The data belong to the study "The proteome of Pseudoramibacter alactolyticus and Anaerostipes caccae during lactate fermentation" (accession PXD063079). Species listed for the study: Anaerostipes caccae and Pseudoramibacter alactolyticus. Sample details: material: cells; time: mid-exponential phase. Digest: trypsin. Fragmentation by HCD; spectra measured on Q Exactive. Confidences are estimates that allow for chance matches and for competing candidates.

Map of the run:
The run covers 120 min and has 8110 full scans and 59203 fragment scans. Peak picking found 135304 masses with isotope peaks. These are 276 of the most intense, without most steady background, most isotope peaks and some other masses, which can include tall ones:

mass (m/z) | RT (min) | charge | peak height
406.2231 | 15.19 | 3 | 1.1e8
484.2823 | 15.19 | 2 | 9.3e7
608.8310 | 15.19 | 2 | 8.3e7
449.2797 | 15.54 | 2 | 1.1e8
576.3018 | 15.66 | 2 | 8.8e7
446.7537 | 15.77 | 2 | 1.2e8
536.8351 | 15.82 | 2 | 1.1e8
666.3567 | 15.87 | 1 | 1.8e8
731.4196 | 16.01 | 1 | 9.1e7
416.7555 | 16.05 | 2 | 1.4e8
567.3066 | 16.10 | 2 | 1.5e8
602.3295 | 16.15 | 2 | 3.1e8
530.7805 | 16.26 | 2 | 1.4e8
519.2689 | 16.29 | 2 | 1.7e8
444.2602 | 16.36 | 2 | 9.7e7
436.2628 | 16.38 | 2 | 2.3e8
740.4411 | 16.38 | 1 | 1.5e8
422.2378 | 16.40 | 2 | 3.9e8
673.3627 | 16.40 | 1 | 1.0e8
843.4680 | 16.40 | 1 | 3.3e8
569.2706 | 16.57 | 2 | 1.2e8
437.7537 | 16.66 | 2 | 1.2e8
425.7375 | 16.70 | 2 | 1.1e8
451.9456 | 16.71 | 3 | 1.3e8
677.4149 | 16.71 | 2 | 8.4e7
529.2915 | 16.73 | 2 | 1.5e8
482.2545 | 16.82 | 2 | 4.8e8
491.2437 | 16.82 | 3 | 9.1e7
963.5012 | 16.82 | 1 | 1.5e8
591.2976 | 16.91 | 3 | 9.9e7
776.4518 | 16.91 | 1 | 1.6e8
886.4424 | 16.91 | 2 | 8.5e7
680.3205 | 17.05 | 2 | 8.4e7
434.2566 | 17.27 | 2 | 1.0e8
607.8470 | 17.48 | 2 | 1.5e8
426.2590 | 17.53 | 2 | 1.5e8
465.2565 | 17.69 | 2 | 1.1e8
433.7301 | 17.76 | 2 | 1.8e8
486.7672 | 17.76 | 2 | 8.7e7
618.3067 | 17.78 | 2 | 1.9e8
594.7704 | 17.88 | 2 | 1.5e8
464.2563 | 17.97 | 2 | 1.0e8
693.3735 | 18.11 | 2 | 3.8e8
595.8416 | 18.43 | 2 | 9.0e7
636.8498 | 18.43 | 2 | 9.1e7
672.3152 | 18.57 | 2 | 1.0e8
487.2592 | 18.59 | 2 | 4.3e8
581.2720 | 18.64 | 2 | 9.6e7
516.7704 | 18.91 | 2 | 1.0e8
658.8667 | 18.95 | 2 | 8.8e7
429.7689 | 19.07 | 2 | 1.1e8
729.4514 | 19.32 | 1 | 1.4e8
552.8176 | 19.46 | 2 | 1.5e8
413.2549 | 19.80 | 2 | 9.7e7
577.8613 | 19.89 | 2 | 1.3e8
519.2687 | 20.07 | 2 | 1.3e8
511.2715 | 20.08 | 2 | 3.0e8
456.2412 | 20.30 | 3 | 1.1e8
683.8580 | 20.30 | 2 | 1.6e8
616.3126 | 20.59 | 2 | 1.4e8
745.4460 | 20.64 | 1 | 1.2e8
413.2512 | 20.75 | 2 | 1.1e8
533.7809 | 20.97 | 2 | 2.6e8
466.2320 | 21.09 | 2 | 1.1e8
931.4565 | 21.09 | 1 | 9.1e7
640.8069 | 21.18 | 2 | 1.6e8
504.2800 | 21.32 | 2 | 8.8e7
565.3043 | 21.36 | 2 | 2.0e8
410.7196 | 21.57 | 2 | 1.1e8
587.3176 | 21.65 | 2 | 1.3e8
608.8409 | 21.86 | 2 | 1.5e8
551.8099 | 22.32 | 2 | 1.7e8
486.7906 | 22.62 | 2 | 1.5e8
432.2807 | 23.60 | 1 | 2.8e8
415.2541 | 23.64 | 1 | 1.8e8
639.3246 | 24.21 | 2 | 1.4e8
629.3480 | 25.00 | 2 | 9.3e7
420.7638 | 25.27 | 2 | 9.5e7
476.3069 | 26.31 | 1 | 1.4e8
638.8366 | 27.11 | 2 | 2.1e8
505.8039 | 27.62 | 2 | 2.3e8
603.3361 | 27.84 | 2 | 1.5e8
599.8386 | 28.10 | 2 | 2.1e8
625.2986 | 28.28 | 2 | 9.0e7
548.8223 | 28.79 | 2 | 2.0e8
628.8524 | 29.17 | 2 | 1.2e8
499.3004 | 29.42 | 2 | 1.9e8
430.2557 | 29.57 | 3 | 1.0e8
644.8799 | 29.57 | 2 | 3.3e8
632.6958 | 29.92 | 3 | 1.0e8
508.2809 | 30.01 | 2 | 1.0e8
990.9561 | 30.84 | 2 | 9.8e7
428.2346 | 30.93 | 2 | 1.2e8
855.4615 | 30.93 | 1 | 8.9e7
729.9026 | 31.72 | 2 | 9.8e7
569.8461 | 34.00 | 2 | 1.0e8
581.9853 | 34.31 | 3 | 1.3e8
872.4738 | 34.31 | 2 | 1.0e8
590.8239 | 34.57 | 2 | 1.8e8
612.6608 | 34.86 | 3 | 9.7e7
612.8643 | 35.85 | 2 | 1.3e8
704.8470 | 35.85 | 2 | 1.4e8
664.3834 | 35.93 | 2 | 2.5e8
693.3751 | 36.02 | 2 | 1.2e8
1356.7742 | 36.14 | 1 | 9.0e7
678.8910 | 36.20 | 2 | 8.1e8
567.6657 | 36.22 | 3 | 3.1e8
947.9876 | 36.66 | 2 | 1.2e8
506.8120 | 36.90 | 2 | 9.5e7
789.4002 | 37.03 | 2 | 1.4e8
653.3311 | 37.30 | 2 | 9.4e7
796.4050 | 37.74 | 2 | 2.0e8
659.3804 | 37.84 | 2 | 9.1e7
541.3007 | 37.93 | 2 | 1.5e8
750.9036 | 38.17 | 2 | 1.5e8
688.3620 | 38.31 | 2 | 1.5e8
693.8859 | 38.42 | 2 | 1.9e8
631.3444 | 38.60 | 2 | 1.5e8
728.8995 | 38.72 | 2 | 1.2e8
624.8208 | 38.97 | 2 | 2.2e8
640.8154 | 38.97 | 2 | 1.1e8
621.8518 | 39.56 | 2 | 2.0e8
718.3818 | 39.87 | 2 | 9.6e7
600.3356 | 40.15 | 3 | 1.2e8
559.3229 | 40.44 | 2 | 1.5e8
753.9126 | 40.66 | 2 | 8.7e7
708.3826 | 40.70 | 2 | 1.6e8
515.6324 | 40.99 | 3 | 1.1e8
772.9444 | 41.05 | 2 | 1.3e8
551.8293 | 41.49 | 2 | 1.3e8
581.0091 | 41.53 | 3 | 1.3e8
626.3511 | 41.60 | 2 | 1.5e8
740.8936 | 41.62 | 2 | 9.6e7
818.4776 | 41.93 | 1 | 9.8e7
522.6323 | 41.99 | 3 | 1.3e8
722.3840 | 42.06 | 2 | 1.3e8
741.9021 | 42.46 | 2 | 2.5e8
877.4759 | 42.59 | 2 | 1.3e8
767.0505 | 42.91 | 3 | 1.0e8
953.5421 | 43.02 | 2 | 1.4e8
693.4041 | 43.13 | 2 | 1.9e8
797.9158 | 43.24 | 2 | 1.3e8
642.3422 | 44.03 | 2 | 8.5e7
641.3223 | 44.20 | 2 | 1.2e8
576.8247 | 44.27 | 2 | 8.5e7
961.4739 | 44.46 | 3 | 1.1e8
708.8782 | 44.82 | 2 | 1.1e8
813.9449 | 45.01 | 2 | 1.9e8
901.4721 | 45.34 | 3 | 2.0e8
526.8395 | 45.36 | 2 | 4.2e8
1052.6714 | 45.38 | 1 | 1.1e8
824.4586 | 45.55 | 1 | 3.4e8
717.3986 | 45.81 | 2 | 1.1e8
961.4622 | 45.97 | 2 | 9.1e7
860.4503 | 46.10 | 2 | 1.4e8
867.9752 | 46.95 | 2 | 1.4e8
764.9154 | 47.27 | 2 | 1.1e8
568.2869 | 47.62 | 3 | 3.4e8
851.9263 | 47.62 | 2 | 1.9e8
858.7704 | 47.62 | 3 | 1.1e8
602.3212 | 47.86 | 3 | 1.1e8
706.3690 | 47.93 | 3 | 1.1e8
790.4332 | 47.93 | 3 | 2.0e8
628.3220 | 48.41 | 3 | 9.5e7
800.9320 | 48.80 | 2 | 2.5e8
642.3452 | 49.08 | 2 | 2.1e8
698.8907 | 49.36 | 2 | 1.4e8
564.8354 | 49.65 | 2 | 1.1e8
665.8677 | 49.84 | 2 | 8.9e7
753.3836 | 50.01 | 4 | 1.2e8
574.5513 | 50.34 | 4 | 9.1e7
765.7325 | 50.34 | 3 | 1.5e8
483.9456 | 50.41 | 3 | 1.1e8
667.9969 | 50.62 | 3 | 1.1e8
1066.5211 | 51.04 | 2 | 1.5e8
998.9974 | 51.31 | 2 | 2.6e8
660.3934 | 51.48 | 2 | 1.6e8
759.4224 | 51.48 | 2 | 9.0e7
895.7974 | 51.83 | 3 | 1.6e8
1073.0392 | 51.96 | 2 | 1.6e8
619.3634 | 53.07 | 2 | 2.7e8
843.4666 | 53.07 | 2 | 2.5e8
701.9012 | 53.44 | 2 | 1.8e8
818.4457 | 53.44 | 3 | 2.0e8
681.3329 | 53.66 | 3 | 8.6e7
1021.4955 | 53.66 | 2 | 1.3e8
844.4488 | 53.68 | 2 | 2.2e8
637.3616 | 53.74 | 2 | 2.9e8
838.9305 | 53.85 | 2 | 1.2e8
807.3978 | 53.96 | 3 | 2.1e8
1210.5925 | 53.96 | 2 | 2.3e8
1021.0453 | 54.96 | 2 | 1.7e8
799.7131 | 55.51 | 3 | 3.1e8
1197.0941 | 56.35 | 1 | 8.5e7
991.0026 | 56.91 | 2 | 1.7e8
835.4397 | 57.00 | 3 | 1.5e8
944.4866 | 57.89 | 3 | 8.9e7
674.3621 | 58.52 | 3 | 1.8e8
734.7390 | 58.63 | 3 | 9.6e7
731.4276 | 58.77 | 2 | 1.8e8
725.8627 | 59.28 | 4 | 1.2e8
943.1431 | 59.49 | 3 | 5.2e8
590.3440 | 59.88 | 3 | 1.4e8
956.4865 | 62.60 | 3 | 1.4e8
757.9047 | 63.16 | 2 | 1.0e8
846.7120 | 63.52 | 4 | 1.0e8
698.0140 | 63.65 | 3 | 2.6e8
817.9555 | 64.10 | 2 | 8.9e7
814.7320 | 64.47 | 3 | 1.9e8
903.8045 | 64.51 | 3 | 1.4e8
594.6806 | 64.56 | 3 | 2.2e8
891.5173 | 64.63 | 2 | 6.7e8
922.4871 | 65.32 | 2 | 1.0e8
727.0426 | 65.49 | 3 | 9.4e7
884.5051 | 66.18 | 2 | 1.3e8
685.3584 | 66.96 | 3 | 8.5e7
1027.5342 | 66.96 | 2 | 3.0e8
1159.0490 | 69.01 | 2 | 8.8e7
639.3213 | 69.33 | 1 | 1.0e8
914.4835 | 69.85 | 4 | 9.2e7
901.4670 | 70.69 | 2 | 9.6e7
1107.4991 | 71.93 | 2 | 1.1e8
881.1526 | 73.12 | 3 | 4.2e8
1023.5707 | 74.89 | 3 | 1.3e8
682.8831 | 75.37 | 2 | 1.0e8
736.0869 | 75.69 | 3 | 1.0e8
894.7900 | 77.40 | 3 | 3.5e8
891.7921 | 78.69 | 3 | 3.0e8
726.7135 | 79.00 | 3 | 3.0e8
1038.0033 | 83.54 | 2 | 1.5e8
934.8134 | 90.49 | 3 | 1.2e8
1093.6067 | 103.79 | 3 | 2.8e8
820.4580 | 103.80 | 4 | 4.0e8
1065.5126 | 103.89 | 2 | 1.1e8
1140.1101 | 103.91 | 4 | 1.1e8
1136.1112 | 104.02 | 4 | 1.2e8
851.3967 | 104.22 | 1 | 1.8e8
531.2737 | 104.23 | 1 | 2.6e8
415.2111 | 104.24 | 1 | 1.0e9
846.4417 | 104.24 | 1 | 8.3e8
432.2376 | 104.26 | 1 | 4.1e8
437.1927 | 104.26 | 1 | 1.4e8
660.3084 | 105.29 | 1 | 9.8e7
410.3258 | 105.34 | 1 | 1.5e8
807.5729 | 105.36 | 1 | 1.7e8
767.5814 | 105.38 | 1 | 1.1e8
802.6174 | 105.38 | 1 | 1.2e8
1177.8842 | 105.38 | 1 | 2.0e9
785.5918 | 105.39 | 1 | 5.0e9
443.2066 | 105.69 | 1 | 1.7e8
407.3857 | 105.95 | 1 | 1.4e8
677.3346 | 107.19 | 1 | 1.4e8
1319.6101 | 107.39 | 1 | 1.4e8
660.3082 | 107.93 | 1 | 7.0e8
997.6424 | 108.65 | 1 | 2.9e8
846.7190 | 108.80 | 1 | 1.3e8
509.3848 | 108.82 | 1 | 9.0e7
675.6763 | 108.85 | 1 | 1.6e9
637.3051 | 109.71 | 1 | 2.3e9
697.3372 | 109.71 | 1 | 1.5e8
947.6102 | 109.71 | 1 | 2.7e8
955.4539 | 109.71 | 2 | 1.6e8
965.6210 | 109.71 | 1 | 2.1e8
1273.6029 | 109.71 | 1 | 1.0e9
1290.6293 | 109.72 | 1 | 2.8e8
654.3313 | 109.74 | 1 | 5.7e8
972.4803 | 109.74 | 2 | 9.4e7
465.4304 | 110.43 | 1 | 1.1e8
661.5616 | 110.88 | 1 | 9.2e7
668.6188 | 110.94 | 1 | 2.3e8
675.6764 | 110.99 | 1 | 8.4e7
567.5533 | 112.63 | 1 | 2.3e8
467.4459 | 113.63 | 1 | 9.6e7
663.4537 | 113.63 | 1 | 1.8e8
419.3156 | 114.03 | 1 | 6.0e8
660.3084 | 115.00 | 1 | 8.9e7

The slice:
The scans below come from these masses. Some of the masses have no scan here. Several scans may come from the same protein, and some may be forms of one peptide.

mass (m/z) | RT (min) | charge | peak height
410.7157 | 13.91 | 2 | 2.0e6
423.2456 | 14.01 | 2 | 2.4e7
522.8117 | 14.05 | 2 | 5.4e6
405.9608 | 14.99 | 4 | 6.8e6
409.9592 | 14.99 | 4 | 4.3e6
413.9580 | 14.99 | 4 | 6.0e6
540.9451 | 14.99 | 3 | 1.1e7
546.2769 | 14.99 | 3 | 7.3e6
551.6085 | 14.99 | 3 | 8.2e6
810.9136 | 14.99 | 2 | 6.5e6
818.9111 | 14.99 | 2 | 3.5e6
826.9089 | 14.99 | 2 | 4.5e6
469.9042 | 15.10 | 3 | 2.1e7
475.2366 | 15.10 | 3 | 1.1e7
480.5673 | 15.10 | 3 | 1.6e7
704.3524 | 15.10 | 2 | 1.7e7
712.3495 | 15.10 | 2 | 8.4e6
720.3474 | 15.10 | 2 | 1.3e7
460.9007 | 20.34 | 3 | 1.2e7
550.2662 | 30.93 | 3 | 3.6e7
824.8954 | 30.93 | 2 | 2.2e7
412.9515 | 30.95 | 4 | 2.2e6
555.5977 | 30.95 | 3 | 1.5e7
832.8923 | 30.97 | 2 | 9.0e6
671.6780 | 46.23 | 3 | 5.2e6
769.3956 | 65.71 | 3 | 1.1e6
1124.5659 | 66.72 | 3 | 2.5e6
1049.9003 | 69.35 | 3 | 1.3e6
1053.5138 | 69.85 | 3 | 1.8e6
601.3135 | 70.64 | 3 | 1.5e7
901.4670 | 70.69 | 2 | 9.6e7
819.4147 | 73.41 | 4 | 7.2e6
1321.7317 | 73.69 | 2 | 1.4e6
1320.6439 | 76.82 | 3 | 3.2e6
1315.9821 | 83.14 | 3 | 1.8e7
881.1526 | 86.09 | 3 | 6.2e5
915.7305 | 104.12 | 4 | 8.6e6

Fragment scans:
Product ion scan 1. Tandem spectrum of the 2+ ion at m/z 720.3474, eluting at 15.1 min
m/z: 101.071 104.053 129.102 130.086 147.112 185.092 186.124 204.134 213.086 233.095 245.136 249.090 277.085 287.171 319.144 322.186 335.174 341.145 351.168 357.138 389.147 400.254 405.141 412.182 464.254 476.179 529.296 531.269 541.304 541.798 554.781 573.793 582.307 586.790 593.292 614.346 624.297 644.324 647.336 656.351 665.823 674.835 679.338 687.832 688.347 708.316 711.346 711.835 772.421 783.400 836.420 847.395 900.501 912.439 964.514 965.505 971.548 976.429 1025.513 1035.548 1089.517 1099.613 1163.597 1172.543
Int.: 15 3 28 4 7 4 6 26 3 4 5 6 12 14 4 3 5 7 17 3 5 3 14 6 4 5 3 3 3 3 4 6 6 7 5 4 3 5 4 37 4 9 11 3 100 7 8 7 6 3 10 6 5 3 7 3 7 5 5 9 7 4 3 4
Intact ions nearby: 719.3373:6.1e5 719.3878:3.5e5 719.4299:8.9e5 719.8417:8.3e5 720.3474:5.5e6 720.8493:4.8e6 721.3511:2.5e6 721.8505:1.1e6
Match: M(+15.99)EQAKKDEIM(+15.99)GK [confident, 99%]
Fragment assignments: 147.11: y1, 204.13: y2, 351.17: y3, 464.25: y4, 593.29: y5, 708.32: y6, 836.42: y7, 964.51: y8, 1035.55: y9, 1163.60: y10, 582.31: y10^2, 277.09: b2, 405.14: b3, 476.18: b4, 847.40: b7, 976.43: b8, 1089.52: b9, 129.10: y1-H2O, 130.09: y1-NH3, 186.12: y2-H2O, 287.17: y3-CH4SO, 400.25: y4-CH4SO, 529.30: y5-CH4SO, 644.32: y6-CH4SO, 772.42: y7-CH4SO, 971.55: y9-CH4SO, 1099.61: y10-CH4SO, 573.79: y10-NH3^2, 213.09: b2-CH4SO, 341.15: b3-CH4SO, 412.18: b4-CH4SO, 783.40: b7-CH4SO, 912.44: b8-CH4SO, 249.09: a2, 688.35: precursor-CH4SO^2, 711.35: precursor-H2O^2, 711.84: precursor-NH3^2, 101.07: imm. Q, 104.05: imm. M

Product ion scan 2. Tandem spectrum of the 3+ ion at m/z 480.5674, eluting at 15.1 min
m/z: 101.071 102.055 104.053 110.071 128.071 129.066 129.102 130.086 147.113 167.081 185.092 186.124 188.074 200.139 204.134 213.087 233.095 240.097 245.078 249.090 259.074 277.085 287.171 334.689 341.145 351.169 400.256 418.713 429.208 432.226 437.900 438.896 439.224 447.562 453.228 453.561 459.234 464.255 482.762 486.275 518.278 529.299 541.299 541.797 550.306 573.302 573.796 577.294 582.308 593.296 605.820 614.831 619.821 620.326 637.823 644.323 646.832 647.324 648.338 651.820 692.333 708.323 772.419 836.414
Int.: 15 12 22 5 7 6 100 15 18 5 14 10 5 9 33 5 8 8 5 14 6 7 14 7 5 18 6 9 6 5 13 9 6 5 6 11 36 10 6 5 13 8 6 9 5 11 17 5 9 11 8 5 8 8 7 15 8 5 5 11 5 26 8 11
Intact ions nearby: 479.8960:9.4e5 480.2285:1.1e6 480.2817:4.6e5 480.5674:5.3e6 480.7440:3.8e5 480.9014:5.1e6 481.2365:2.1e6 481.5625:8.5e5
The same neutral mass as scan 1, in a different charge state and at about the same time. Shared peaks include scan 1's y1, y2, y3, y4, y5, y6, y7 and y10^2.
Match: M(+15.99)EQAKKDEIM(+15.99)GK [confident, 99%]
Fragment assignments: 147.11: y1, 204.13: y2, 351.17: y3, 464.26: y4, 593.30: y5, 708.32: y6, 836.41: y7, 418.71: y7^2, 482.76: y8^2, 518.28: y9^2, 582.31: y10^2, 646.83: y11^2, 277.09: b2, 129.10: y1-H2O, 130.09: y1-NH3, 186.12: y2-H2O, 287.17: y3-CH4SO, 400.26: y4-CH4SO, 529.30: y5-CH4SO, 644.32: y6-CH4SO, 772.42: y7-CH4SO, 550.31: y10-CH4SO^2, 573.30: y10-H2O^2, 573.80: y10-NH3^2, 614.83: y11-CH4SO^2, 637.82: y11-H2O^2, 213.09: b2-CH4SO, 259.07: b2-H2O, 341.15: b3-CH4SO, 249.09: a2, 459.23: precursor-CH4SO^3, 101.07: imm. Q, 102.06: imm. E, 104.05: imm. M

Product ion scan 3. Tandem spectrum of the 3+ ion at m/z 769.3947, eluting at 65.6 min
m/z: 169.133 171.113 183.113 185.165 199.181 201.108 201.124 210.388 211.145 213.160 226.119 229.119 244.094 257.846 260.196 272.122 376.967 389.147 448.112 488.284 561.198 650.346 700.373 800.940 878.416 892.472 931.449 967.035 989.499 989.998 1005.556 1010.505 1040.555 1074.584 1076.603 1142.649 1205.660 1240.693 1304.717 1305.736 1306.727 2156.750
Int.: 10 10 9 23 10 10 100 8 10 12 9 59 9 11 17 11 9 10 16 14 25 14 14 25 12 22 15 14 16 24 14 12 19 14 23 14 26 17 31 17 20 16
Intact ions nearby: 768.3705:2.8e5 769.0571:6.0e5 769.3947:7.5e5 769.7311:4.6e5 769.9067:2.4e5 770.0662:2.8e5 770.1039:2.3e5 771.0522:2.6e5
Match: DLVGDC(+57.02)DLIVEAILEKM(+15.99)DLK as its M+1 isotope [probable, 90%]
Fragment assignments: 260.20: y2, 650.35: y5, 892.47: y7, 1005.56: y8, 1076.60: y9, 1205.66: y10, 1304.72: y11, 989.50: y17^2, 229.12: b2, 201.12: a2, 185.17: LV-CO internal, 213.16: LV internal, 272.12: VGD internal, 389.15: C(+57.02)DL internal, 448.11: GDC(+57.02)D internal, 990.00: y17^2 13C

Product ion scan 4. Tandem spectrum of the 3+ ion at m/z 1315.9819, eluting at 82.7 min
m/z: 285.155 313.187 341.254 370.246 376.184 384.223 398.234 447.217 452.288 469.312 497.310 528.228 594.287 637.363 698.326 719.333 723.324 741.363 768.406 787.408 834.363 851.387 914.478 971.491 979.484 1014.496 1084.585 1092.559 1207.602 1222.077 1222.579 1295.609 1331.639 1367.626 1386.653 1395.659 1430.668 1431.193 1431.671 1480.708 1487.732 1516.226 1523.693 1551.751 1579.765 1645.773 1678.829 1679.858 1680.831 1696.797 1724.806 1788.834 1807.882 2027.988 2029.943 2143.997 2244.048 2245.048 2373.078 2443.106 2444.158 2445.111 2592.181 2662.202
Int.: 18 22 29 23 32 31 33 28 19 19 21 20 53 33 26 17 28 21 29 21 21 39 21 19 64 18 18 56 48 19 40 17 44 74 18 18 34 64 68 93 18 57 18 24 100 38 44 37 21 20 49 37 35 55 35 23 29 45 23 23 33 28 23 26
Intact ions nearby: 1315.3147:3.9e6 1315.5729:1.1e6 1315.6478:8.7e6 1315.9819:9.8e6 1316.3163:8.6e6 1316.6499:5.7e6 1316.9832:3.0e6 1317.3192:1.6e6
Match: VGVIGAGTMGAGIAQ(+0.98)AFAQTDGYEVVLC(+57.02)DIKQEFADGGK as its M+1 isotope [probable, 85%] or VGVIGAGTMGAGIAQAFAQ(+0.98)TDGYEVVLC(+57.02)DIKQEFADGGK as its M+1 isotope [unlikely, 5%]
Fragment assignments (top candidate): 376.18: y4, 447.22: y5, 594.29: y6, 723.32: y7, 851.39: y8, 979.48: y9, 1092.56: y10, 1207.60: y11, 1367.63: y12, 1480.71: y13, 1579.77: y14, 1678.83: y15, 1807.88: y16, 2027.99: y18, 1014.50: y18^2, 2244.05: y20, 2443.11: y22, 1222.08: y22^2, 1295.61: y23^2, 1395.66: y25^2, 1431.19: y26^2, 1487.73: y27^2, 1516.23: y28^2, 1551.75: y29^2, 1645.77: y31^2, 1724.81: y33^2, 1788.83: y35^2, 497.31: b6, 914.48: b11, 971.49: b12, 1084.59: b13, 834.36: y8-NH3, 1386.65: y25-H2O^2, 637.36: b8-H2O, 768.41: b9-H2O, 469.31: a6, 313.19: AGIA internal, 370.25: IKQ internal, 1222.58: y22^2 13C, 2245.05: y20 13C

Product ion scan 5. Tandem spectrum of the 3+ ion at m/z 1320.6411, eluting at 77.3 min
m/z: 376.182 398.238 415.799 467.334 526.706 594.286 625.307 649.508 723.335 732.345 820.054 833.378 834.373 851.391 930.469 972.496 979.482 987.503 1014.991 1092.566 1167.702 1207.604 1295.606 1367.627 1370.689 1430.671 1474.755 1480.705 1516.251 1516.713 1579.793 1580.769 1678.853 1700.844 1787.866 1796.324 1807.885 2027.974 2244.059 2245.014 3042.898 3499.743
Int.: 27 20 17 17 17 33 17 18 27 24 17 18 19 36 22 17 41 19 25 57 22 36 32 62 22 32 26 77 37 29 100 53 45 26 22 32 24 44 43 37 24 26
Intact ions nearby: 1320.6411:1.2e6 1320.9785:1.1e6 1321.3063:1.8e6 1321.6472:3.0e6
Match: VGVIGAGTM(+15.99)GAGIAQAFAQTDGYEVVLC(+57.02)DIKQEFADGGK [confident, 99%]
Fragment assignments: 376.18: y4, 594.29: y6, 723.34: y7, 851.39: y8, 979.48: y9, 1092.57: y10, 1207.60: y11, 1367.63: y12, 1480.71: y13, 1579.79: y14, 1678.85: y15, 1807.89: y16, 2027.97: y18, 2244.06: y20, 1295.61: y23^2, 1430.67: y26^2, 1796.32: y35^2, 930.47: b11, 987.50: b12, 1370.69: b16, 833.38: y8-H2O, 834.37: y8-NH3, 732.35: y13-NH3^2

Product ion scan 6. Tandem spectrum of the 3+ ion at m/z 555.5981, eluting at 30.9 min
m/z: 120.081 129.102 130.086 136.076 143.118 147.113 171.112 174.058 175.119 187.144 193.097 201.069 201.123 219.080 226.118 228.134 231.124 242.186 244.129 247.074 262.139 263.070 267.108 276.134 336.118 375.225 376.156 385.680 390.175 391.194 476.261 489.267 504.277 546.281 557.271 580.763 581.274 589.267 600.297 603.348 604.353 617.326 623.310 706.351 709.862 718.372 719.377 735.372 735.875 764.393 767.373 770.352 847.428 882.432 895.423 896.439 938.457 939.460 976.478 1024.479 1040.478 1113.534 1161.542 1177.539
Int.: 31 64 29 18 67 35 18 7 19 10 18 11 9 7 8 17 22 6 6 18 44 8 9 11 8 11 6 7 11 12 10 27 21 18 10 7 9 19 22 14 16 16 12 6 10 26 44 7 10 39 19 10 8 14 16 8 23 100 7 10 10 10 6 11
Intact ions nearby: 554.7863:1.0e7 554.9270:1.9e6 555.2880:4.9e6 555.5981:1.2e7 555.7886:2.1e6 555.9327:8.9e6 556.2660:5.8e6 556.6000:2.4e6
Match: M(+15.99)DLKHEMFQNLDK [probable, 95%]
Fragment assignments: 147.11: y1, 262.14: y2, 375.23: y3, 489.27: y4, 617.33: y5, 764.39: y6, 895.42: y7, 1024.48: y8, 1161.54: y9, 581.27: y9^2, 263.07: b2, 376.16: b3, 770.35: b6, 385.68: b6^2, 129.10: y1-H2O, 130.09: y1-NH3, 244.13: y2-H2O, 600.30: y5-NH3, 706.35: b6-CH4SO, 390.18: FQN internal, 120.08: imm. F
Likely co-fragmented peptide: GIGYDVLTDR, 2+, precursor 554.79. Ions: 171.11: b2, 175.12: y1, 228.13: b3, 391.19: y3, 504.28: y4, 603.35: y5, 718.37: y6, 938.46: y8

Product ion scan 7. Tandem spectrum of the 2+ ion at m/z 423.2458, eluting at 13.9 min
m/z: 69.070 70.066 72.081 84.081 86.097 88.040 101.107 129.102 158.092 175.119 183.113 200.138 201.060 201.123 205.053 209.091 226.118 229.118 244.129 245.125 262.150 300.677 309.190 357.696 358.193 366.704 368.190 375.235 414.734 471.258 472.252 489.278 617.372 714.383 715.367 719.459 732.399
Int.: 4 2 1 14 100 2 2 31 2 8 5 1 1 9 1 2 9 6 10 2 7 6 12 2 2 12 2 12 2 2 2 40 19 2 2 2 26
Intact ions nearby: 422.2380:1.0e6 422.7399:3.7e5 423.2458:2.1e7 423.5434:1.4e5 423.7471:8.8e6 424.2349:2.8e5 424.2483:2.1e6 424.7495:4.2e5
Match: IDKNLSR [confident, 99%]
Fragment assignments: 175.12: y1, 262.15: y2, 375.24: y3, 489.28: y4, 617.37: y5, 309.19: y5^2, 732.40: y6, 366.70: y6^2, 229.12: b2, 471.26: b4, 158.09: y1-NH3, 245.13: y2-NH3, 472.25: y4-NH3, 300.68: y5-NH3^2, 714.38: y6-H2O, 715.37: y6-NH3, 357.70: y6-H2O^2, 358.19: y6-NH3^2, 201.12: a2, 414.73: precursor-NH3^2, 244.13: DK internal, 84.08: imm. K-NH3, 86.10: imm. L/I, 88.04: imm. D, 101.11: imm. K

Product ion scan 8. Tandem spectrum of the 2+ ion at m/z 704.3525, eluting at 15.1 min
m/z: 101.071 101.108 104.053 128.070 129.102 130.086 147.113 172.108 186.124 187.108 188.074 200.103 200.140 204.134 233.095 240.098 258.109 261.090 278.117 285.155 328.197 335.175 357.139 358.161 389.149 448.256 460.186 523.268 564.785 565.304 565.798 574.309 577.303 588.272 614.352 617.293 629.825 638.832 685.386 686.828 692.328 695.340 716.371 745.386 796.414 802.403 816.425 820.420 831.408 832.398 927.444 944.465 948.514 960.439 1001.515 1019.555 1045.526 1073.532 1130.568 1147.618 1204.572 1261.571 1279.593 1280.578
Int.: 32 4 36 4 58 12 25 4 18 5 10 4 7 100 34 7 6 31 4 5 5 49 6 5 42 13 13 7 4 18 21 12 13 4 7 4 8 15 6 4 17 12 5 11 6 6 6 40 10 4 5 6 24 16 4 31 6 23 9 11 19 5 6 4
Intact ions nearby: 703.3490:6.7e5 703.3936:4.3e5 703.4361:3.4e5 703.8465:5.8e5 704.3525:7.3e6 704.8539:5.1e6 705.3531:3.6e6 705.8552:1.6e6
Match: MEQAKKDEIMGK [confident, 99%]
Fragment assignments: 147.11: y1, 204.13: y2, 335.18: y3, 448.26: y4, 577.30: y5, 692.33: y6, 820.42: y7, 948.51: y8, 1019.56: y9, 1147.62: y10, 574.31: y10^2, 638.83: y11^2, 261.09: b2, 389.15: b3, 460.19: b4, 588.27: b5, 716.37: b6, 831.41: b7, 960.44: b8, 1073.53: b9, 1204.57: b10, 1261.57: b11, 129.10: y1-H2O, 130.09: y1-NH3, 186.12: y2-H2O, 187.11: y2-NH3, 802.40: y7-H2O, 1130.57: y10-NH3, 565.30: y10-H2O^2, 565.80: y10-NH3^2, 629.83: y11-H2O^2, 233.10: a2, 695.34: precursor-H2O^2, 172.11: QA-CO internal, 200.10: QA internal, 200.14: AK internal, 240.10: EQ-H2O internal, 258.11: EQ internal, 328.20: QAK internal, 358.16: DEI internal, 101.07: imm. Q, 101.11: imm. K, 104.05: imm. M

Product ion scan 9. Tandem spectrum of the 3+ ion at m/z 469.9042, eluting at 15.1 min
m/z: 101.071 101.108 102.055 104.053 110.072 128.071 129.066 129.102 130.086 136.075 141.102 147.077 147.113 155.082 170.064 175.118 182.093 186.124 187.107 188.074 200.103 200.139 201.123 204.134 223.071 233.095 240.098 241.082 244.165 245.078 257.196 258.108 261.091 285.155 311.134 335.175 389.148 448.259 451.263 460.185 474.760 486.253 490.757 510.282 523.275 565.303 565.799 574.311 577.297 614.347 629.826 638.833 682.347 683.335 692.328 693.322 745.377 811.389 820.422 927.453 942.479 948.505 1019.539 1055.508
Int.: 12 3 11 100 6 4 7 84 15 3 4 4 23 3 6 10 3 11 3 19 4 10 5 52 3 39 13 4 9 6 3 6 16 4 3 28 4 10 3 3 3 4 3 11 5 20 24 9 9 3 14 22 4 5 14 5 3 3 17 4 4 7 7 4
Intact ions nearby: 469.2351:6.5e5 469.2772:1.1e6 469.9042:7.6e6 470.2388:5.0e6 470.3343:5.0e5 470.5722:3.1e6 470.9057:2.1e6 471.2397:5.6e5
The same neutral mass as scan 8, in a different charge state and at about the same time. Recurring here: scan 8's y2, y3, y4, y5, y6, y7, y10^2 and y11^2.
Match: MEQAKKDEIMGK [confident, 99%]
Fragment assignments: 147.11: y1, 204.13: y2, 335.18: y3, 448.26: y4, 577.30: y5, 692.33: y6, 820.42: y7, 474.76: y8^2, 510.28: y9^2, 574.31: y10^2, 638.83: y11^2, 261.09: b2, 389.15: b3, 460.19: b4, 129.10: y1-H2O, 130.09: y1-NH3, 186.12: y2-H2O, 187.11: y2-NH3, 565.30: y10-H2O^2, 565.80: y10-NH3^2, 629.83: y11-H2O^2, 1055.51: b9-H2O, 233.10: a2, 200.10: QA internal, 200.14: AK internal, 240.10: EQ-H2O internal, 245.08: DE internal, 257.20: KK internal, 258.11: EQ internal, 486.25: KDEI internal, 101.07: imm. Q, 101.11: imm. K, 102.06: imm. E, 104.05: imm. M

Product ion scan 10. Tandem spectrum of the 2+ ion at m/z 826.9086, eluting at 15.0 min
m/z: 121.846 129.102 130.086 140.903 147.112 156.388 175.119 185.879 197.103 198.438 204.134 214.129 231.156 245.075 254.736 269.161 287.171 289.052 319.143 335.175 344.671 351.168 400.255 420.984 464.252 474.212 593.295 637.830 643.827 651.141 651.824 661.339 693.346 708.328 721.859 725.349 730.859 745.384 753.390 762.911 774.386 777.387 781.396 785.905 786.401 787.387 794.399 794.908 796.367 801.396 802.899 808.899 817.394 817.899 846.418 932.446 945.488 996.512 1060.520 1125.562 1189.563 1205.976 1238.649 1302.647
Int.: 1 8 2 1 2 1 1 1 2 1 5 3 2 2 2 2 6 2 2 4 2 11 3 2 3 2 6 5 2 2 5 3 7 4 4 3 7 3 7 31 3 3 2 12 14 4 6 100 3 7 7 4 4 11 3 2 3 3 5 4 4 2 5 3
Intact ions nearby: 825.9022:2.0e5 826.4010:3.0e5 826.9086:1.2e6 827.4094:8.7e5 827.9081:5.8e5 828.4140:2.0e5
Against scan 2, the neutral mass is about 213.12 Da heavier. The peaks in common include that scan's y1, y2, y3, y4, y5 and y6.
Match: GRM(+15.99)EQAKKDEIM(+15.99)GK [confident, 99%]
Fragment assignments: 147.11: y1, 204.13: y2, 351.17: y3, 464.25: y4, 593.30: y5, 708.33: y6, 214.13: b2, 817.39: b7, 945.49: b8, 1060.52: b9, 1189.56: b10, 1302.65: b11, 651.82: b11^2, 725.35: b12^2, 129.10: y1-H2O, 130.09: y1-NH3, 287.17: y3-CH4SO, 400.26: y4-CH4SO, 637.83: y11-H2O^2, 197.10: b2-NH3, 1125.56: b10-CH4SO, 1238.65: b11-CH4SO, 794.91: precursor-CH4SO^2, 817.90: precursor-H2O^2

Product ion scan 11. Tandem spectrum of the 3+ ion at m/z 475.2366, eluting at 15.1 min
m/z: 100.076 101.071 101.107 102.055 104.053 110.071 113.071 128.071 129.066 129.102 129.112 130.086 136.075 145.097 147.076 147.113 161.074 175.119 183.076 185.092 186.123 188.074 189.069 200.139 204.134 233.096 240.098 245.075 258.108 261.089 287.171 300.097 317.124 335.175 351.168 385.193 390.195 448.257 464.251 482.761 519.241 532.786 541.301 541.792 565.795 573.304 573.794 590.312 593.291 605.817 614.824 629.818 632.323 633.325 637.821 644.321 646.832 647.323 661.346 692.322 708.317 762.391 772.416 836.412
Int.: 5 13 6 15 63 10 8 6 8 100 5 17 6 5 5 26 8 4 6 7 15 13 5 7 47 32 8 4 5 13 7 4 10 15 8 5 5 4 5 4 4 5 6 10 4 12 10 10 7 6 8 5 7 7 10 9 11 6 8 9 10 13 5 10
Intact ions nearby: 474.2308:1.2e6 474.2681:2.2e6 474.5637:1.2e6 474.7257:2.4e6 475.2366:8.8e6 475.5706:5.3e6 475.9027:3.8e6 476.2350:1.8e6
Against scan 1, the neutral mass is about 15.99 Da lighter. Shared peaks include scan 1's y1, y2, y3, y4, y5, y6 and y7. Moved by the same mass: scan 1's b2 to 261.09.
Match: MEQAKKDEIM(+15.99)GK [confident, 99%]
Fragment assignments: 147.11: y1, 204.13: y2, 351.17: y3, 464.25: y4, 593.29: y5, 708.32: y6, 836.41: y7, 482.76: y8^2, 646.83: y11^2, 261.09: b2, 129.10: y1-H2O, 130.09: y1-NH3, 186.12: y2-H2O, 287.17: y3-CH4SO, 644.32: y6-CH4SO, 772.42: y7-CH4SO, 573.30: y10-H2O^2, 573.79: y10-NH3^2, 614.82: y11-CH4SO^2, 637.82: y11-H2O^2, 233.10: a2, 101.07: imm. Q, 101.11: imm. K, 102.06: imm. E, 104.05: imm. M

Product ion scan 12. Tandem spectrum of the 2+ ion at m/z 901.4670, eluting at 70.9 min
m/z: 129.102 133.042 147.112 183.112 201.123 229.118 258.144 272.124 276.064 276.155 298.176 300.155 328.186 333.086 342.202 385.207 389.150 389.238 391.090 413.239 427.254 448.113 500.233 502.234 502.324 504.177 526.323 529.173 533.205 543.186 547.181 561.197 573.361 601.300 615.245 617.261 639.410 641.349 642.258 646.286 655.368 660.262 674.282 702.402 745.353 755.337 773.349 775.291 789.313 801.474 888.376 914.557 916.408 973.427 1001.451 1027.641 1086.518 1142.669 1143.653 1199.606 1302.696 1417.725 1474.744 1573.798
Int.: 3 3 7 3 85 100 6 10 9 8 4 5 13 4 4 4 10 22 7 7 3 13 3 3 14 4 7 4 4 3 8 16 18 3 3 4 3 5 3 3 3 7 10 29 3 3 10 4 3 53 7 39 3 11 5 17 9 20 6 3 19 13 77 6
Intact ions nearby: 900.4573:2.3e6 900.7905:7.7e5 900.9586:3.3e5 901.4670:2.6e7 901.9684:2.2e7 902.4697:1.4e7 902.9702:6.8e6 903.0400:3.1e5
Match: DLVGDC(+57.02)DLIVEAILEK [confident, 99%]
Fragment assignments: 147.11: y1, 276.16: y2, 389.24: y3, 502.32: y4, 573.36: y5, 702.40: y6, 801.47: y7, 914.56: y8, 1027.64: y9, 1142.67: y10, 1302.70: y11, 1417.73: y12, 1474.74: y13, 1573.80: y14, 229.12: b2, 328.19: b3, 385.21: b4, 500.23: b5, 660.26: b6, 775.29: b7, 888.38: b8, 1001.45: b9, 129.10: y1-H2O, 258.14: y2-H2O, 642.26: b6-H2O, 201.12: a2, 272.12: VGD internal, 276.06: DC(+57.02) internal, 300.16: VEA internal, 333.09: GDC(+57.02) internal, 342.20: DLI internal, 389.15: C(+57.02)DL internal, 391.09: DC(+57.02)D internal, 413.24: IVEA internal, 427.25: EAIL internal, 448.11: GDC(+57.02)D internal, 502.23: C(+57.02)DLI internal, 504.18: DC(+57.02)DL internal, 133.04: imm. C(cam)

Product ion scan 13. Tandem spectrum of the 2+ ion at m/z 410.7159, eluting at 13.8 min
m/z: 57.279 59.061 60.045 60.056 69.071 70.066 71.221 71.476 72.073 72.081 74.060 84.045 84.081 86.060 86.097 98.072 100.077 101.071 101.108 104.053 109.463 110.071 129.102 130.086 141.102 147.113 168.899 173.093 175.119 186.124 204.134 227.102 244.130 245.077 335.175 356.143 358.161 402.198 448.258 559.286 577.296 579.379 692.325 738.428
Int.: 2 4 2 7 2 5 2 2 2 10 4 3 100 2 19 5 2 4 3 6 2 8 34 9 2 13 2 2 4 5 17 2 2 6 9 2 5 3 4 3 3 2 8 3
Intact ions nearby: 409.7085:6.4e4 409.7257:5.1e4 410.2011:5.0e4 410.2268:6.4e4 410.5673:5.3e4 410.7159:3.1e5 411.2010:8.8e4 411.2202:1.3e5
Relative to scan 8, this peptide measures about 587.27 Da lighter. The peaks in common include scan 8's y1, y2, y3, y4, y5 and y6. Shifted by that mass: that scan's b7 to 244.13 (b2 here).
Match: KDEIMGK [confident, 99%]
Fragment assignments: 147.11: y1, 204.13: y2, 335.18: y3, 448.26: y4, 577.30: y5, 692.33: y6, 244.13: b2, 129.10: y1-H2O, 130.09: y1-NH3, 186.12: y2-H2O, 559.29: y5-H2O, 227.10: b2-NH3, 356.14: b3-NH3, 101.11: a1, 402.20: precursor-NH3^2, 358.16: DEI internal, 84.05: imm. E-H2O, 84.08: imm. K-NH3, 86.10: imm. L/I, 104.05: imm. M

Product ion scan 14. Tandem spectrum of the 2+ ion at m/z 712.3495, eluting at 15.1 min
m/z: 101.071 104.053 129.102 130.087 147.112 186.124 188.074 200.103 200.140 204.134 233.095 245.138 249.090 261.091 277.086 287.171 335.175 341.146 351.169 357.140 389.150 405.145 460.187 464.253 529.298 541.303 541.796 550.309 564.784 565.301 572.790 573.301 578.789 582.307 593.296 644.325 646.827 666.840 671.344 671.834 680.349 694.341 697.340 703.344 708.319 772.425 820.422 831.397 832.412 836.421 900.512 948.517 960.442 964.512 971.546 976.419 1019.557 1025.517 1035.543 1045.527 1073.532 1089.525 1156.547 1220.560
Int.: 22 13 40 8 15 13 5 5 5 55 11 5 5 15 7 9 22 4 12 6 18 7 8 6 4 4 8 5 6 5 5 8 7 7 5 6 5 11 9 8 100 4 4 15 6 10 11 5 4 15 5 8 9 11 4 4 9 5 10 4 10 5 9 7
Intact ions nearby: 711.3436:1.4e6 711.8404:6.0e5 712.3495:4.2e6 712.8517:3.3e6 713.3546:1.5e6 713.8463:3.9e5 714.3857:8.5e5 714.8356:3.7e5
Same neutral mass as scan 11, in a different charge state and at about the same time. Shared peaks include scan 11's y1, y2, y3, y4, y5, y6, y7 and y11^2.
Match: MEQAKKDEIM(+15.99)GK [confident, 99%]
Fragment assignments: 147.11: y1, 204.13: y2, 351.17: y3, 464.25: y4, 593.30: y5, 708.32: y6, 836.42: y7, 964.51: y8, 1035.54: y9, 582.31: y10^2, 646.83: y11^2, 261.09: b2, 389.15: b3, 460.19: b4, 831.40: b7, 960.44: b8, 1073.53: b9, 1220.56: b10, 129.10: y1-H2O, 130.09: y1-NH3, 186.12: y2-H2O, 287.17: y3-CH4SO, 529.30: y5-CH4SO, 644.33: y6-CH4SO, 900.51: y8-CH4SO, 971.55: y9-CH4SO, 550.31: y10-CH4SO^2, 573.30: y10-H2O^2, 233.10: a2, 1045.53: a9, 680.35: precursor-CH4SO^2, 703.34: precursor-H2O^2, 101.07: imm. Q, 104.05: imm. M

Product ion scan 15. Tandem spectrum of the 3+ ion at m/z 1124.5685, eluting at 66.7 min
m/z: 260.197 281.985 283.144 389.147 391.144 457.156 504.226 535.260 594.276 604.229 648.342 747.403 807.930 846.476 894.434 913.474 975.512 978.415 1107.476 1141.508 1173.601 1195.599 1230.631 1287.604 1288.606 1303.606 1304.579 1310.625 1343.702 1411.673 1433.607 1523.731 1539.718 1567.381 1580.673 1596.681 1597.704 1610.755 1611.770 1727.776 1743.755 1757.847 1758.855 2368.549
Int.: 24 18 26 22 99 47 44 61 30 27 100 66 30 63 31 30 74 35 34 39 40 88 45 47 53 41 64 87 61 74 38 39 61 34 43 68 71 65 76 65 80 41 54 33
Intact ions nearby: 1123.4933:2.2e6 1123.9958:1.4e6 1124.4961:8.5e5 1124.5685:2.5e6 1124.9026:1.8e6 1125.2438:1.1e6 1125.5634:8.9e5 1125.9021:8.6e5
Match: MKVGVIGAGTMGAGIAQAFAQTDGYEVVLC(+57.02)DIK as its M+1 isotope [probable, 85%] or other [unlikely, 15%]
Fragment assignments: 260.20: y2, 535.26: y4, 648.34: y5, 747.40: y6, 846.48: y7, 975.51: y8, 1195.60: y10, 1310.63: y11, 1411.67: y12, 1539.72: y13, 1610.76: y14, 1757.85: y15, 1173.60: b13, 1230.63: b14, 1343.70: b15, 389.15: LC(+57.02)D internal, 1611.77: y14 13C, 1758.86: y15 13C

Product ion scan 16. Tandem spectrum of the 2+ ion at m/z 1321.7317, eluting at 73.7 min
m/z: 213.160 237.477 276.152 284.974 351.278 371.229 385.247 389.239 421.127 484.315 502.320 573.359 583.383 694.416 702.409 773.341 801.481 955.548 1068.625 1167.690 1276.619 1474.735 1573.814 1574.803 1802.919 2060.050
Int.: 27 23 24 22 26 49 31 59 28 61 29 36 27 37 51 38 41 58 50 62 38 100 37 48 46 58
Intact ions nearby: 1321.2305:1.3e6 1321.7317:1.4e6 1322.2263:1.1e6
Match: IVTGLVEKDLVGDC(+57.02)DLIVEAILEK as its M+1 isotope [confident, 99%]
Fragment assignments: 276.15: y2, 389.24: y3, 502.32: y4, 573.36: y5, 702.41: y6, 801.48: y7, 1474.74: y13, 1573.81: y14, 213.16: b2, 371.23: b4, 484.32: b5, 583.38: b6, 955.55: b9, 1068.63: b10, 1167.69: b11, 694.42: b7-H2O

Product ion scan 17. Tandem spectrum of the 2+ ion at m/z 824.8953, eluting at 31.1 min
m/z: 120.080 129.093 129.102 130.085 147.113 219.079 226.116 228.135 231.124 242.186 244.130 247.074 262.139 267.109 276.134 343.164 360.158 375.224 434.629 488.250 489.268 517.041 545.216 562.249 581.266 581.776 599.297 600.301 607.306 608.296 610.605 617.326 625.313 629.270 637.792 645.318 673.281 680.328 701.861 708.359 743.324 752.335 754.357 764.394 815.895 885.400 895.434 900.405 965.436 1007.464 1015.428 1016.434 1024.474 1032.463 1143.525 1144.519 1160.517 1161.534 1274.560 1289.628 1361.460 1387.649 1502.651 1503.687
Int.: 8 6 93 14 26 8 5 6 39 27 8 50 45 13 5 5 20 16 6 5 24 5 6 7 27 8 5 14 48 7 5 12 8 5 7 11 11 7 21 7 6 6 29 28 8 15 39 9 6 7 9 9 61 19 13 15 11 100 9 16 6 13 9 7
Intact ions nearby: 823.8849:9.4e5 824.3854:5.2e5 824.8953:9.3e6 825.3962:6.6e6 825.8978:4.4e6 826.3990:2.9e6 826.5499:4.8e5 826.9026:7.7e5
Against scan 6, the neutral mass is about 16.00 Da lighter. Recurring here: that scan's y3, y4, y5, y6, y7, y8, y9 and y9^2. Shifted by that mass: scan 6's b2 to 247.07, b3 to 360.16, b6 to 754.36.
Match: MDLKHEMFQNLDK [confident, 99%]
Fragment assignments: 147.11: y1, 262.14: y2, 375.22: y3, 489.27: y4, 617.33: y5, 764.39: y6, 895.43: y7, 1024.47: y8, 1161.53: y9, 581.27: y9^2, 1289.63: y10, 645.32: y10^2, 701.86: y11^2, 247.07: b2, 360.16: b3, 488.25: b4, 625.31: b5, 754.36: b6, 885.40: b7, 1032.46: b8, 1160.52: b9, 1274.56: b10, 637.79: b10^2, 1387.65: b11, 129.10: y1-H2O, 130.09: y1-NH3, 244.13: y2-H2O, 600.30: y5-NH3, 1143.53: y9-H2O, 607.31: b5-H2O, 1015.43: b8-NH3, 629.27: b10-NH3^2, 743.32: b12-NH3^2, 219.08: a2, 815.90: precursor-H2O^2, 228.14: NL internal, 242.19: LK internal, 267.11: HE internal, 276.13: FQ internal, 545.22: HEMF internal, 120.08: imm. F, 1016.43: b8-NH3 13C, 1144.52: y9-H2O 13C

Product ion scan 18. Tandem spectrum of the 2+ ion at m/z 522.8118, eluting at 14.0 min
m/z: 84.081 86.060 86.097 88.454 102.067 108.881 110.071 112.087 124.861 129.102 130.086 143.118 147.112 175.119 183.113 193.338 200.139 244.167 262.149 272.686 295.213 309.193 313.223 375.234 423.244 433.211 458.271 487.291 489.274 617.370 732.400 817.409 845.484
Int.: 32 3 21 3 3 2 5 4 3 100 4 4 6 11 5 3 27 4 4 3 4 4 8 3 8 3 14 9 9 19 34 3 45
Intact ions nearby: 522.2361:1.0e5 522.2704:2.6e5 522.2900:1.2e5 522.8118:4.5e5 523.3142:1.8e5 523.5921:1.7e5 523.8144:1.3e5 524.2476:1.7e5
Against scan 7, this peptide measures about 199.13 Da heavier. The peaks in common include that scan's y1, y2, y3, y4, y5, y5^2 and y6.
Match: AKIDKNLSR [confident, 99%]
Fragment assignments: 175.12: y1, 262.15: y2, 375.23: y3, 489.27: y4, 617.37: y5, 309.19: y5^2, 732.40: y6, 845.48: y7, 423.24: y7^2, 487.29: y8^2, 200.14: b2, 313.22: b3, 183.11: b2-NH3, 295.21: b3-H2O, 84.08: imm. K-NH3, 86.10: imm. L/I, 112.09: imm. R-NH3

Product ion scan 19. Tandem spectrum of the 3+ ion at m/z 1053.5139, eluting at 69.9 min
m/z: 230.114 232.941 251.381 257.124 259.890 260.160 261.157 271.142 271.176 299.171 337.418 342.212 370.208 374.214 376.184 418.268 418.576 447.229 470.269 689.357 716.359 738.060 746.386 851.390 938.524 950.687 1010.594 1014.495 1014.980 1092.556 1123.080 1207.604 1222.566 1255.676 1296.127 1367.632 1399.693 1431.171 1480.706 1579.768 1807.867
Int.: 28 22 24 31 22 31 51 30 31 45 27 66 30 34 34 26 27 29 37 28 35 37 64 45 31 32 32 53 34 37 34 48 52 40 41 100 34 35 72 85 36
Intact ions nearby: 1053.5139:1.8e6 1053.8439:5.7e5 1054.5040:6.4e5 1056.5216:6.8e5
Against scan 5, this peptide measures about 801.38 Da lighter. The peaks in common include scan 5's y4, y8, y10, y11, y12, y13 and y16.
Match: GAGIAQAFAQTDGYEVVLC(+57.02)DIKQEFADGGK [probable, 90%]
Fragment assignments: 261.16: y3, 376.18: y4, 851.39: y8, 1092.56: y10, 1207.60: y11, 1367.63: y12, 1480.71: y13, 1807.87: y16, 1014.50: y18^2, 299.17: b4, 370.21: b5, 716.36: b8, 1579.77: b16, 271.18: a4, 342.21: a5, 230.11: QT internal, 271.14: AQA internal

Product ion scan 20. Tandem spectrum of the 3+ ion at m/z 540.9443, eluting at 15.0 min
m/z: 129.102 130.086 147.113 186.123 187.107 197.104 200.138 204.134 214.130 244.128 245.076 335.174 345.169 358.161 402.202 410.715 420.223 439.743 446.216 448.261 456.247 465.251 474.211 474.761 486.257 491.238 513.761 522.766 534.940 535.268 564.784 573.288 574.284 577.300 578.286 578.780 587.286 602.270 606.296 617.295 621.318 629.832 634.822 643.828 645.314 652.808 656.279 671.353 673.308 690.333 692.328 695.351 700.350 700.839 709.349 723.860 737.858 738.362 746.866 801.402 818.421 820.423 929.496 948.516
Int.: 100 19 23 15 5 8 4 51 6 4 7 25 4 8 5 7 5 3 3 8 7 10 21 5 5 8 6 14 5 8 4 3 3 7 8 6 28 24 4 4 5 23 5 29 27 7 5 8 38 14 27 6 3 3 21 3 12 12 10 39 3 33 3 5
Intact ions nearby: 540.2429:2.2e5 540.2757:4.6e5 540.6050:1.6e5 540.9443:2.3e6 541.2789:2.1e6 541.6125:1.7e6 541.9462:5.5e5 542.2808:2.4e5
Compared with scan 10, this peptide measures about 31.99 Da lighter. Shared peaks include that scan's b2, y1 and y2. Shifted by that mass, divided by the ion's charge: scan 10's b12^2 to 709.35.
Match: GRMEQAKKDEIMGK [confident, 99%]
Fragment assignments: 147.11: y1, 204.13: y2, 335.17: y3, 448.26: y4, 577.30: y5, 692.33: y6, 820.42: y7, 410.72: y7^2, 948.52: y8, 474.76: y8^2, 214.13: b2, 345.17: b3, 474.21: b4, 602.27: b5, 673.31: b6, 801.40: b7, 929.50: b8, 465.25: b8^2, 522.77: b9^2, 587.29: b10^2, 643.83: b11^2, 709.35: b12^2, 737.86: b13^2, 129.10: y1-H2O, 130.09: y1-NH3, 186.12: y2-H2O, 187.11: y2-NH3, 402.20: y7-NH3^2, 695.35: y12-H2O^2, 197.10: b2-NH3, 656.28: b6-NH3, 456.25: b8-H2O^2, 513.76: b9-H2O^2, 578.29: b10-H2O^2, 634.82: b11-H2O^2, 700.35: b12-H2O^2, 700.84: b12-NH3^2, 446.22: a4, 645.31: a6, 534.94: precursor-H2O^3, 535.27: precursor-NH3^3, 200.14: AK internal, 244.13: KD internal, 245.08: DE internal, 358.16: DEI internal, 486.26: KDEI internal, 738.36: b13^2 13C

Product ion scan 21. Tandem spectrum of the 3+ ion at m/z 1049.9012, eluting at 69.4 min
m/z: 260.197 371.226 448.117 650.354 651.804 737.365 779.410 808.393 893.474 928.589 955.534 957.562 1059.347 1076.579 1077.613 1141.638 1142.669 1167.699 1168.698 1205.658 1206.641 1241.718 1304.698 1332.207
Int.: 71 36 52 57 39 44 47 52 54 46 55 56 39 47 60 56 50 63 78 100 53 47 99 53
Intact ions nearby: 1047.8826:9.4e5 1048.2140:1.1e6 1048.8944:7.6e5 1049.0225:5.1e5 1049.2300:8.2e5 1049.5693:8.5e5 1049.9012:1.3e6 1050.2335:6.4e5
Match: IVTGLVEKDLVGDC(+57.02)DLIVEAILEKM(+15.99)DLK as its M+3 isotope [probable, 90%]
Fragment assignments: 260.20: y2, 650.35: y5, 779.41: y6, 1205.66: y10, 1304.70: y11, 371.23: b4, 955.53: b9, 1167.70: b11, 448.12: GDC(+57.02)D internal, 1168.70: b11 13C

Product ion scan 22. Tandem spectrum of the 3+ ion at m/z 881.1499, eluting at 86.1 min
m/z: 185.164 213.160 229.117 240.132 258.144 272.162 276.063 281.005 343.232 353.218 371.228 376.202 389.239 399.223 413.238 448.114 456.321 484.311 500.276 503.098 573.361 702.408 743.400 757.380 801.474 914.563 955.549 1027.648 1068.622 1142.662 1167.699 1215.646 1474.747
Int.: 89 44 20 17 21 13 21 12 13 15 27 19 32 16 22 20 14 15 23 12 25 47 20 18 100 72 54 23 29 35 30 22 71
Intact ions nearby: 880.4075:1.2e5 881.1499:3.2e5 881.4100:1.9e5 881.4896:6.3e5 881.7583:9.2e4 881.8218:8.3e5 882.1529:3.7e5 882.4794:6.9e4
Compared with scan 12, the neutral mass is about 839.51 Da heavier. Recurring here: that scan's y3, y5, y6, y7, y8, y9, y10 and y13. Moved by the same mass: that scan's b2 to 1068.62 (b10 here), b3 to 1167.70 (b11 here).
Match: IVTGLVEKDLVGDC(+57.02)DLIVEAILEK [confident, 99%]
Fragment assignments: 389.24: y3, 573.36: y5, 702.41: y6, 801.47: y7, 914.56: y8, 1027.65: y9, 1142.66: y10, 1474.75: y13, 213.16: b2, 371.23: b4, 484.31: b5, 955.55: b9, 1068.62: b10, 1167.70: b11, 258.14: y2-H2O, 353.22: b4-H2O, 185.16: a2, 343.23: a4, 456.32: a5, 229.12: VE internal, 272.16: TGL internal, 276.06: DC(+57.02) internal, 399.22: GLVE internal, 413.24: IVEA internal, 448.11: GDC(+57.02)D internal

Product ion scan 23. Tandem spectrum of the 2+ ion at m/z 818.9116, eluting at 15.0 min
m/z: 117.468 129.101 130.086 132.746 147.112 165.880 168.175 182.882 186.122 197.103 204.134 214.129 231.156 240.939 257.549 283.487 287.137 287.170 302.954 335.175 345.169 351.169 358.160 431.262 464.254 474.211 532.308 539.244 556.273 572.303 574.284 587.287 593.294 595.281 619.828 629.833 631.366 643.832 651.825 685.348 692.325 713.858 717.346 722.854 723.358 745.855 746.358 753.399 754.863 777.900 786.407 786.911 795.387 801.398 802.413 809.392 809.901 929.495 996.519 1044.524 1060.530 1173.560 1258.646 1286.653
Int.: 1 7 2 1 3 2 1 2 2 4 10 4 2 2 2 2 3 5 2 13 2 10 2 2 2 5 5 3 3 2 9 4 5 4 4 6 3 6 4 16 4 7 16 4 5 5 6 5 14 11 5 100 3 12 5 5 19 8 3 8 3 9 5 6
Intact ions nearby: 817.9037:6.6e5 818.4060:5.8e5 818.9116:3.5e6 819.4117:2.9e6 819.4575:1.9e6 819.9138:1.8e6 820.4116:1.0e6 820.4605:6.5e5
Compared with scan 10, the neutral mass is about 15.99 Da lighter. The peaks in common include that scan's b2, y1, y2, y3, y4 and y5. Shifted by that mass: that scan's b7 to 801.40, b8 to 929.50, b9 to 1044.52, b10 to 1173.56, b11 to 1286.65.
Match: GRMEQAKKDEIM(+15.99)GK [confident, 99%]
Fragment assignments: 147.11: y1, 204.13: y2, 351.17: y3, 464.25: y4, 593.29: y5, 214.13: b2, 345.17: b3, 474.21: b4, 801.40: b7, 929.50: b8, 1044.52: b9, 1173.56: b10, 587.29: b10^2, 1286.65: b11, 643.83: b11^2, 717.35: b12^2, 745.86: b13^2, 129.10: y1-H2O, 130.09: y1-NH3, 186.12: y2-H2O, 287.17: y3-CH4SO, 197.10: b2-NH3, 1258.65: a11, 786.91: precursor-CH4SO^2, 809.90: precursor-H2O^2, 358.16: DEI internal, 746.36: b13^2 13C

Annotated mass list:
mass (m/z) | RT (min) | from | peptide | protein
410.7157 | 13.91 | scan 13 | KDEIMGK | 3-hydroxybutyryl-CoA dehydrogenase (E6MHW0)
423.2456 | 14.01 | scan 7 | IDKNLSR | 3-hydroxybutyryl-CoA dehydrogenase (E6MHW0)
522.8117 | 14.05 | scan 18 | AKIDKNLSR | 3-hydroxybutyryl-CoA dehydrogenase (E6MHW0)
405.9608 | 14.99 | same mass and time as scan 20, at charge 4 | GRMEQAKKDEIMGK | 3-hydroxybutyryl-CoA dehydrogenase (E6MHW0)
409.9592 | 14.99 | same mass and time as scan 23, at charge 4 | GRMEQAKKDEIM(+15.99)GK | 3-hydroxybutyryl-CoA dehydrogenase (E6MHW0)
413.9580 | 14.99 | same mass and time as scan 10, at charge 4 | GRM(+15.99)EQAKKDEIM(+15.99)GK | 3-hydroxybutyryl-CoA dehydrogenase (E6MHW0)
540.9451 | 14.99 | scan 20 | GRMEQAKKDEIMGK | 3-hydroxybutyryl-CoA dehydrogenase (E6MHW0)
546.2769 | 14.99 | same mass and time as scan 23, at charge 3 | GRMEQAKKDEIM(+15.99)GK | 3-hydroxybutyryl-CoA dehydrogenase (E6MHW0)
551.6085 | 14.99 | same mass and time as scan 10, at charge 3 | GRM(+15.99)EQAKKDEIM(+15.99)GK | 3-hydroxybutyryl-CoA dehydrogenase (E6MHW0)
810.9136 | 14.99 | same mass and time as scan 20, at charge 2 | GRMEQAKKDEIMGK | 3-hydroxybutyryl-CoA dehydrogenase (E6MHW0)
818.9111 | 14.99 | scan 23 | GRMEQAKKDEIM(+15.99)GK | 3-hydroxybutyryl-CoA dehydrogenase (E6MHW0)
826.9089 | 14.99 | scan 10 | GRM(+15.99)EQAKKDEIM(+15.99)GK | 3-hydroxybutyryl-CoA dehydrogenase (E6MHW0)
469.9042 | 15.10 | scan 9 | MEQAKKDEIMGK | 3-hydroxybutyryl-CoA dehydrogenase (E6MHW0)
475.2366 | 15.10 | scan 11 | MEQAKKDEIM(+15.99)GK | 3-hydroxybutyryl-CoA dehydrogenase (E6MHW0)
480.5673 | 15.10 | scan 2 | M(+15.99)EQAKKDEIM(+15.99)GK | 3-hydroxybutyryl-CoA dehydrogenase (E6MHW0)
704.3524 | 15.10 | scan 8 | MEQAKKDEIMGK | 3-hydroxybutyryl-CoA dehydrogenase (E6MHW0)
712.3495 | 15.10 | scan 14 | MEQAKKDEIM(+15.99)GK | 3-hydroxybutyryl-CoA dehydrogenase (E6MHW0)
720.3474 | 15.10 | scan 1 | M(+15.99)EQAKKDEIM(+15.99)GK | 3-hydroxybutyryl-CoA dehydrogenase (E6MHW0)
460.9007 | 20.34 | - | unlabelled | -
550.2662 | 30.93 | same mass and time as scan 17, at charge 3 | MDLKHEMFQNLDK | 3-hydroxybutyryl-CoA dehydrogenase (E6MHW0)
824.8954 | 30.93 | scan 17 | MDLKHEMFQNLDK | 3-hydroxybutyryl-CoA dehydrogenase (E6MHW0)
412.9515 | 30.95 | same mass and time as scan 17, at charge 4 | MDLKHEMFQNLDK | 3-hydroxybutyryl-CoA dehydrogenase (E6MHW0)
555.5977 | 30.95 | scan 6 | M(+15.99)DLKHEMFQNLDK | 3-hydroxybutyryl-CoA dehydrogenase (E6MHW0)
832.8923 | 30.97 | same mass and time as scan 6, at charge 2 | M(+15.99)DLKHEMFQNLDK | 3-hydroxybutyryl-CoA dehydrogenase (E6MHW0)
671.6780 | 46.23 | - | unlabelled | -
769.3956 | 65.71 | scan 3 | DLVGDC(+57.02)DLIVEAILEKM(+15.99)DLK as its M+1 isotope | 3-hydroxybutyryl-CoA dehydrogenase (E6MHW0)
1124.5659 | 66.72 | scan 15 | MKVGVIGAGTMGAGIAQAFAQTDGYEVVLC(+57.02)DIK as its M+1 isotope | 3-hydroxybutyryl-CoA dehydrogenase (E6MHW0)
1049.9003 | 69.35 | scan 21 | IVTGLVEKDLVGDC(+57.02)DLIVEAILEKM(+15.99)DLK as its M+3 isotope | 3-hydroxybutyryl-CoA dehydrogenase (E6MHW0)
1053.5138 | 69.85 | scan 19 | GAGIAQAFAQTDGYEVVLC(+57.02)DIKQEFADGGK | 3-hydroxybutyryl-CoA dehydrogenase (E6MHW0)
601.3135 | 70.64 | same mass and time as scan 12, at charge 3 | DLVGDC(+57.02)DLIVEAILEK | 3-hydroxybutyryl-CoA dehydrogenase (E6MHW0)
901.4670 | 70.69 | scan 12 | DLVGDC(+57.02)DLIVEAILEK | 3-hydroxybutyryl-CoA dehydrogenase (E6MHW0)
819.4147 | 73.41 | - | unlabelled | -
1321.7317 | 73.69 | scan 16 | IVTGLVEKDLVGDC(+57.02)DLIVEAILEK as its M+1 isotope | 3-hydroxybutyryl-CoA dehydrogenase (E6MHW0)
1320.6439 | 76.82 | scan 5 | VGVIGAGTM(+15.99)GAGIAQAFAQTDGYEVVLC(+57.02)DIKQEFADGGK | 3-hydroxybutyryl-CoA dehydrogenase (E6MHW0)
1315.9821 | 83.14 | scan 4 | VGVIGAGTMGAGIAQ(+0.98)AFAQTDGYEVVLC(+57.02)DIKQEFADGGK as its M+1 isotope | 3-hydroxybutyryl-CoA dehydrogenase (E6MHW0)
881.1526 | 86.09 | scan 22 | IVTGLVEKDLVGDC(+57.02)DLIVEAILEK | 3-hydroxybutyryl-CoA dehydrogenase (E6MHW0)
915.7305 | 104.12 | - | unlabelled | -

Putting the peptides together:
- Scans 1, 2, 3, 4, 5, 6, 7, 8, 9, 10, 11, 12, 13, 14, 15, 16, 17, 18, 19, 20, 21, 22 and 23: 13 peptides of 3-hydroxybutyryl-CoA dehydrogenase (HMP0721_1665, E6MHW0). These scans cover residues 1-50 and 55-105 of its 281 residues.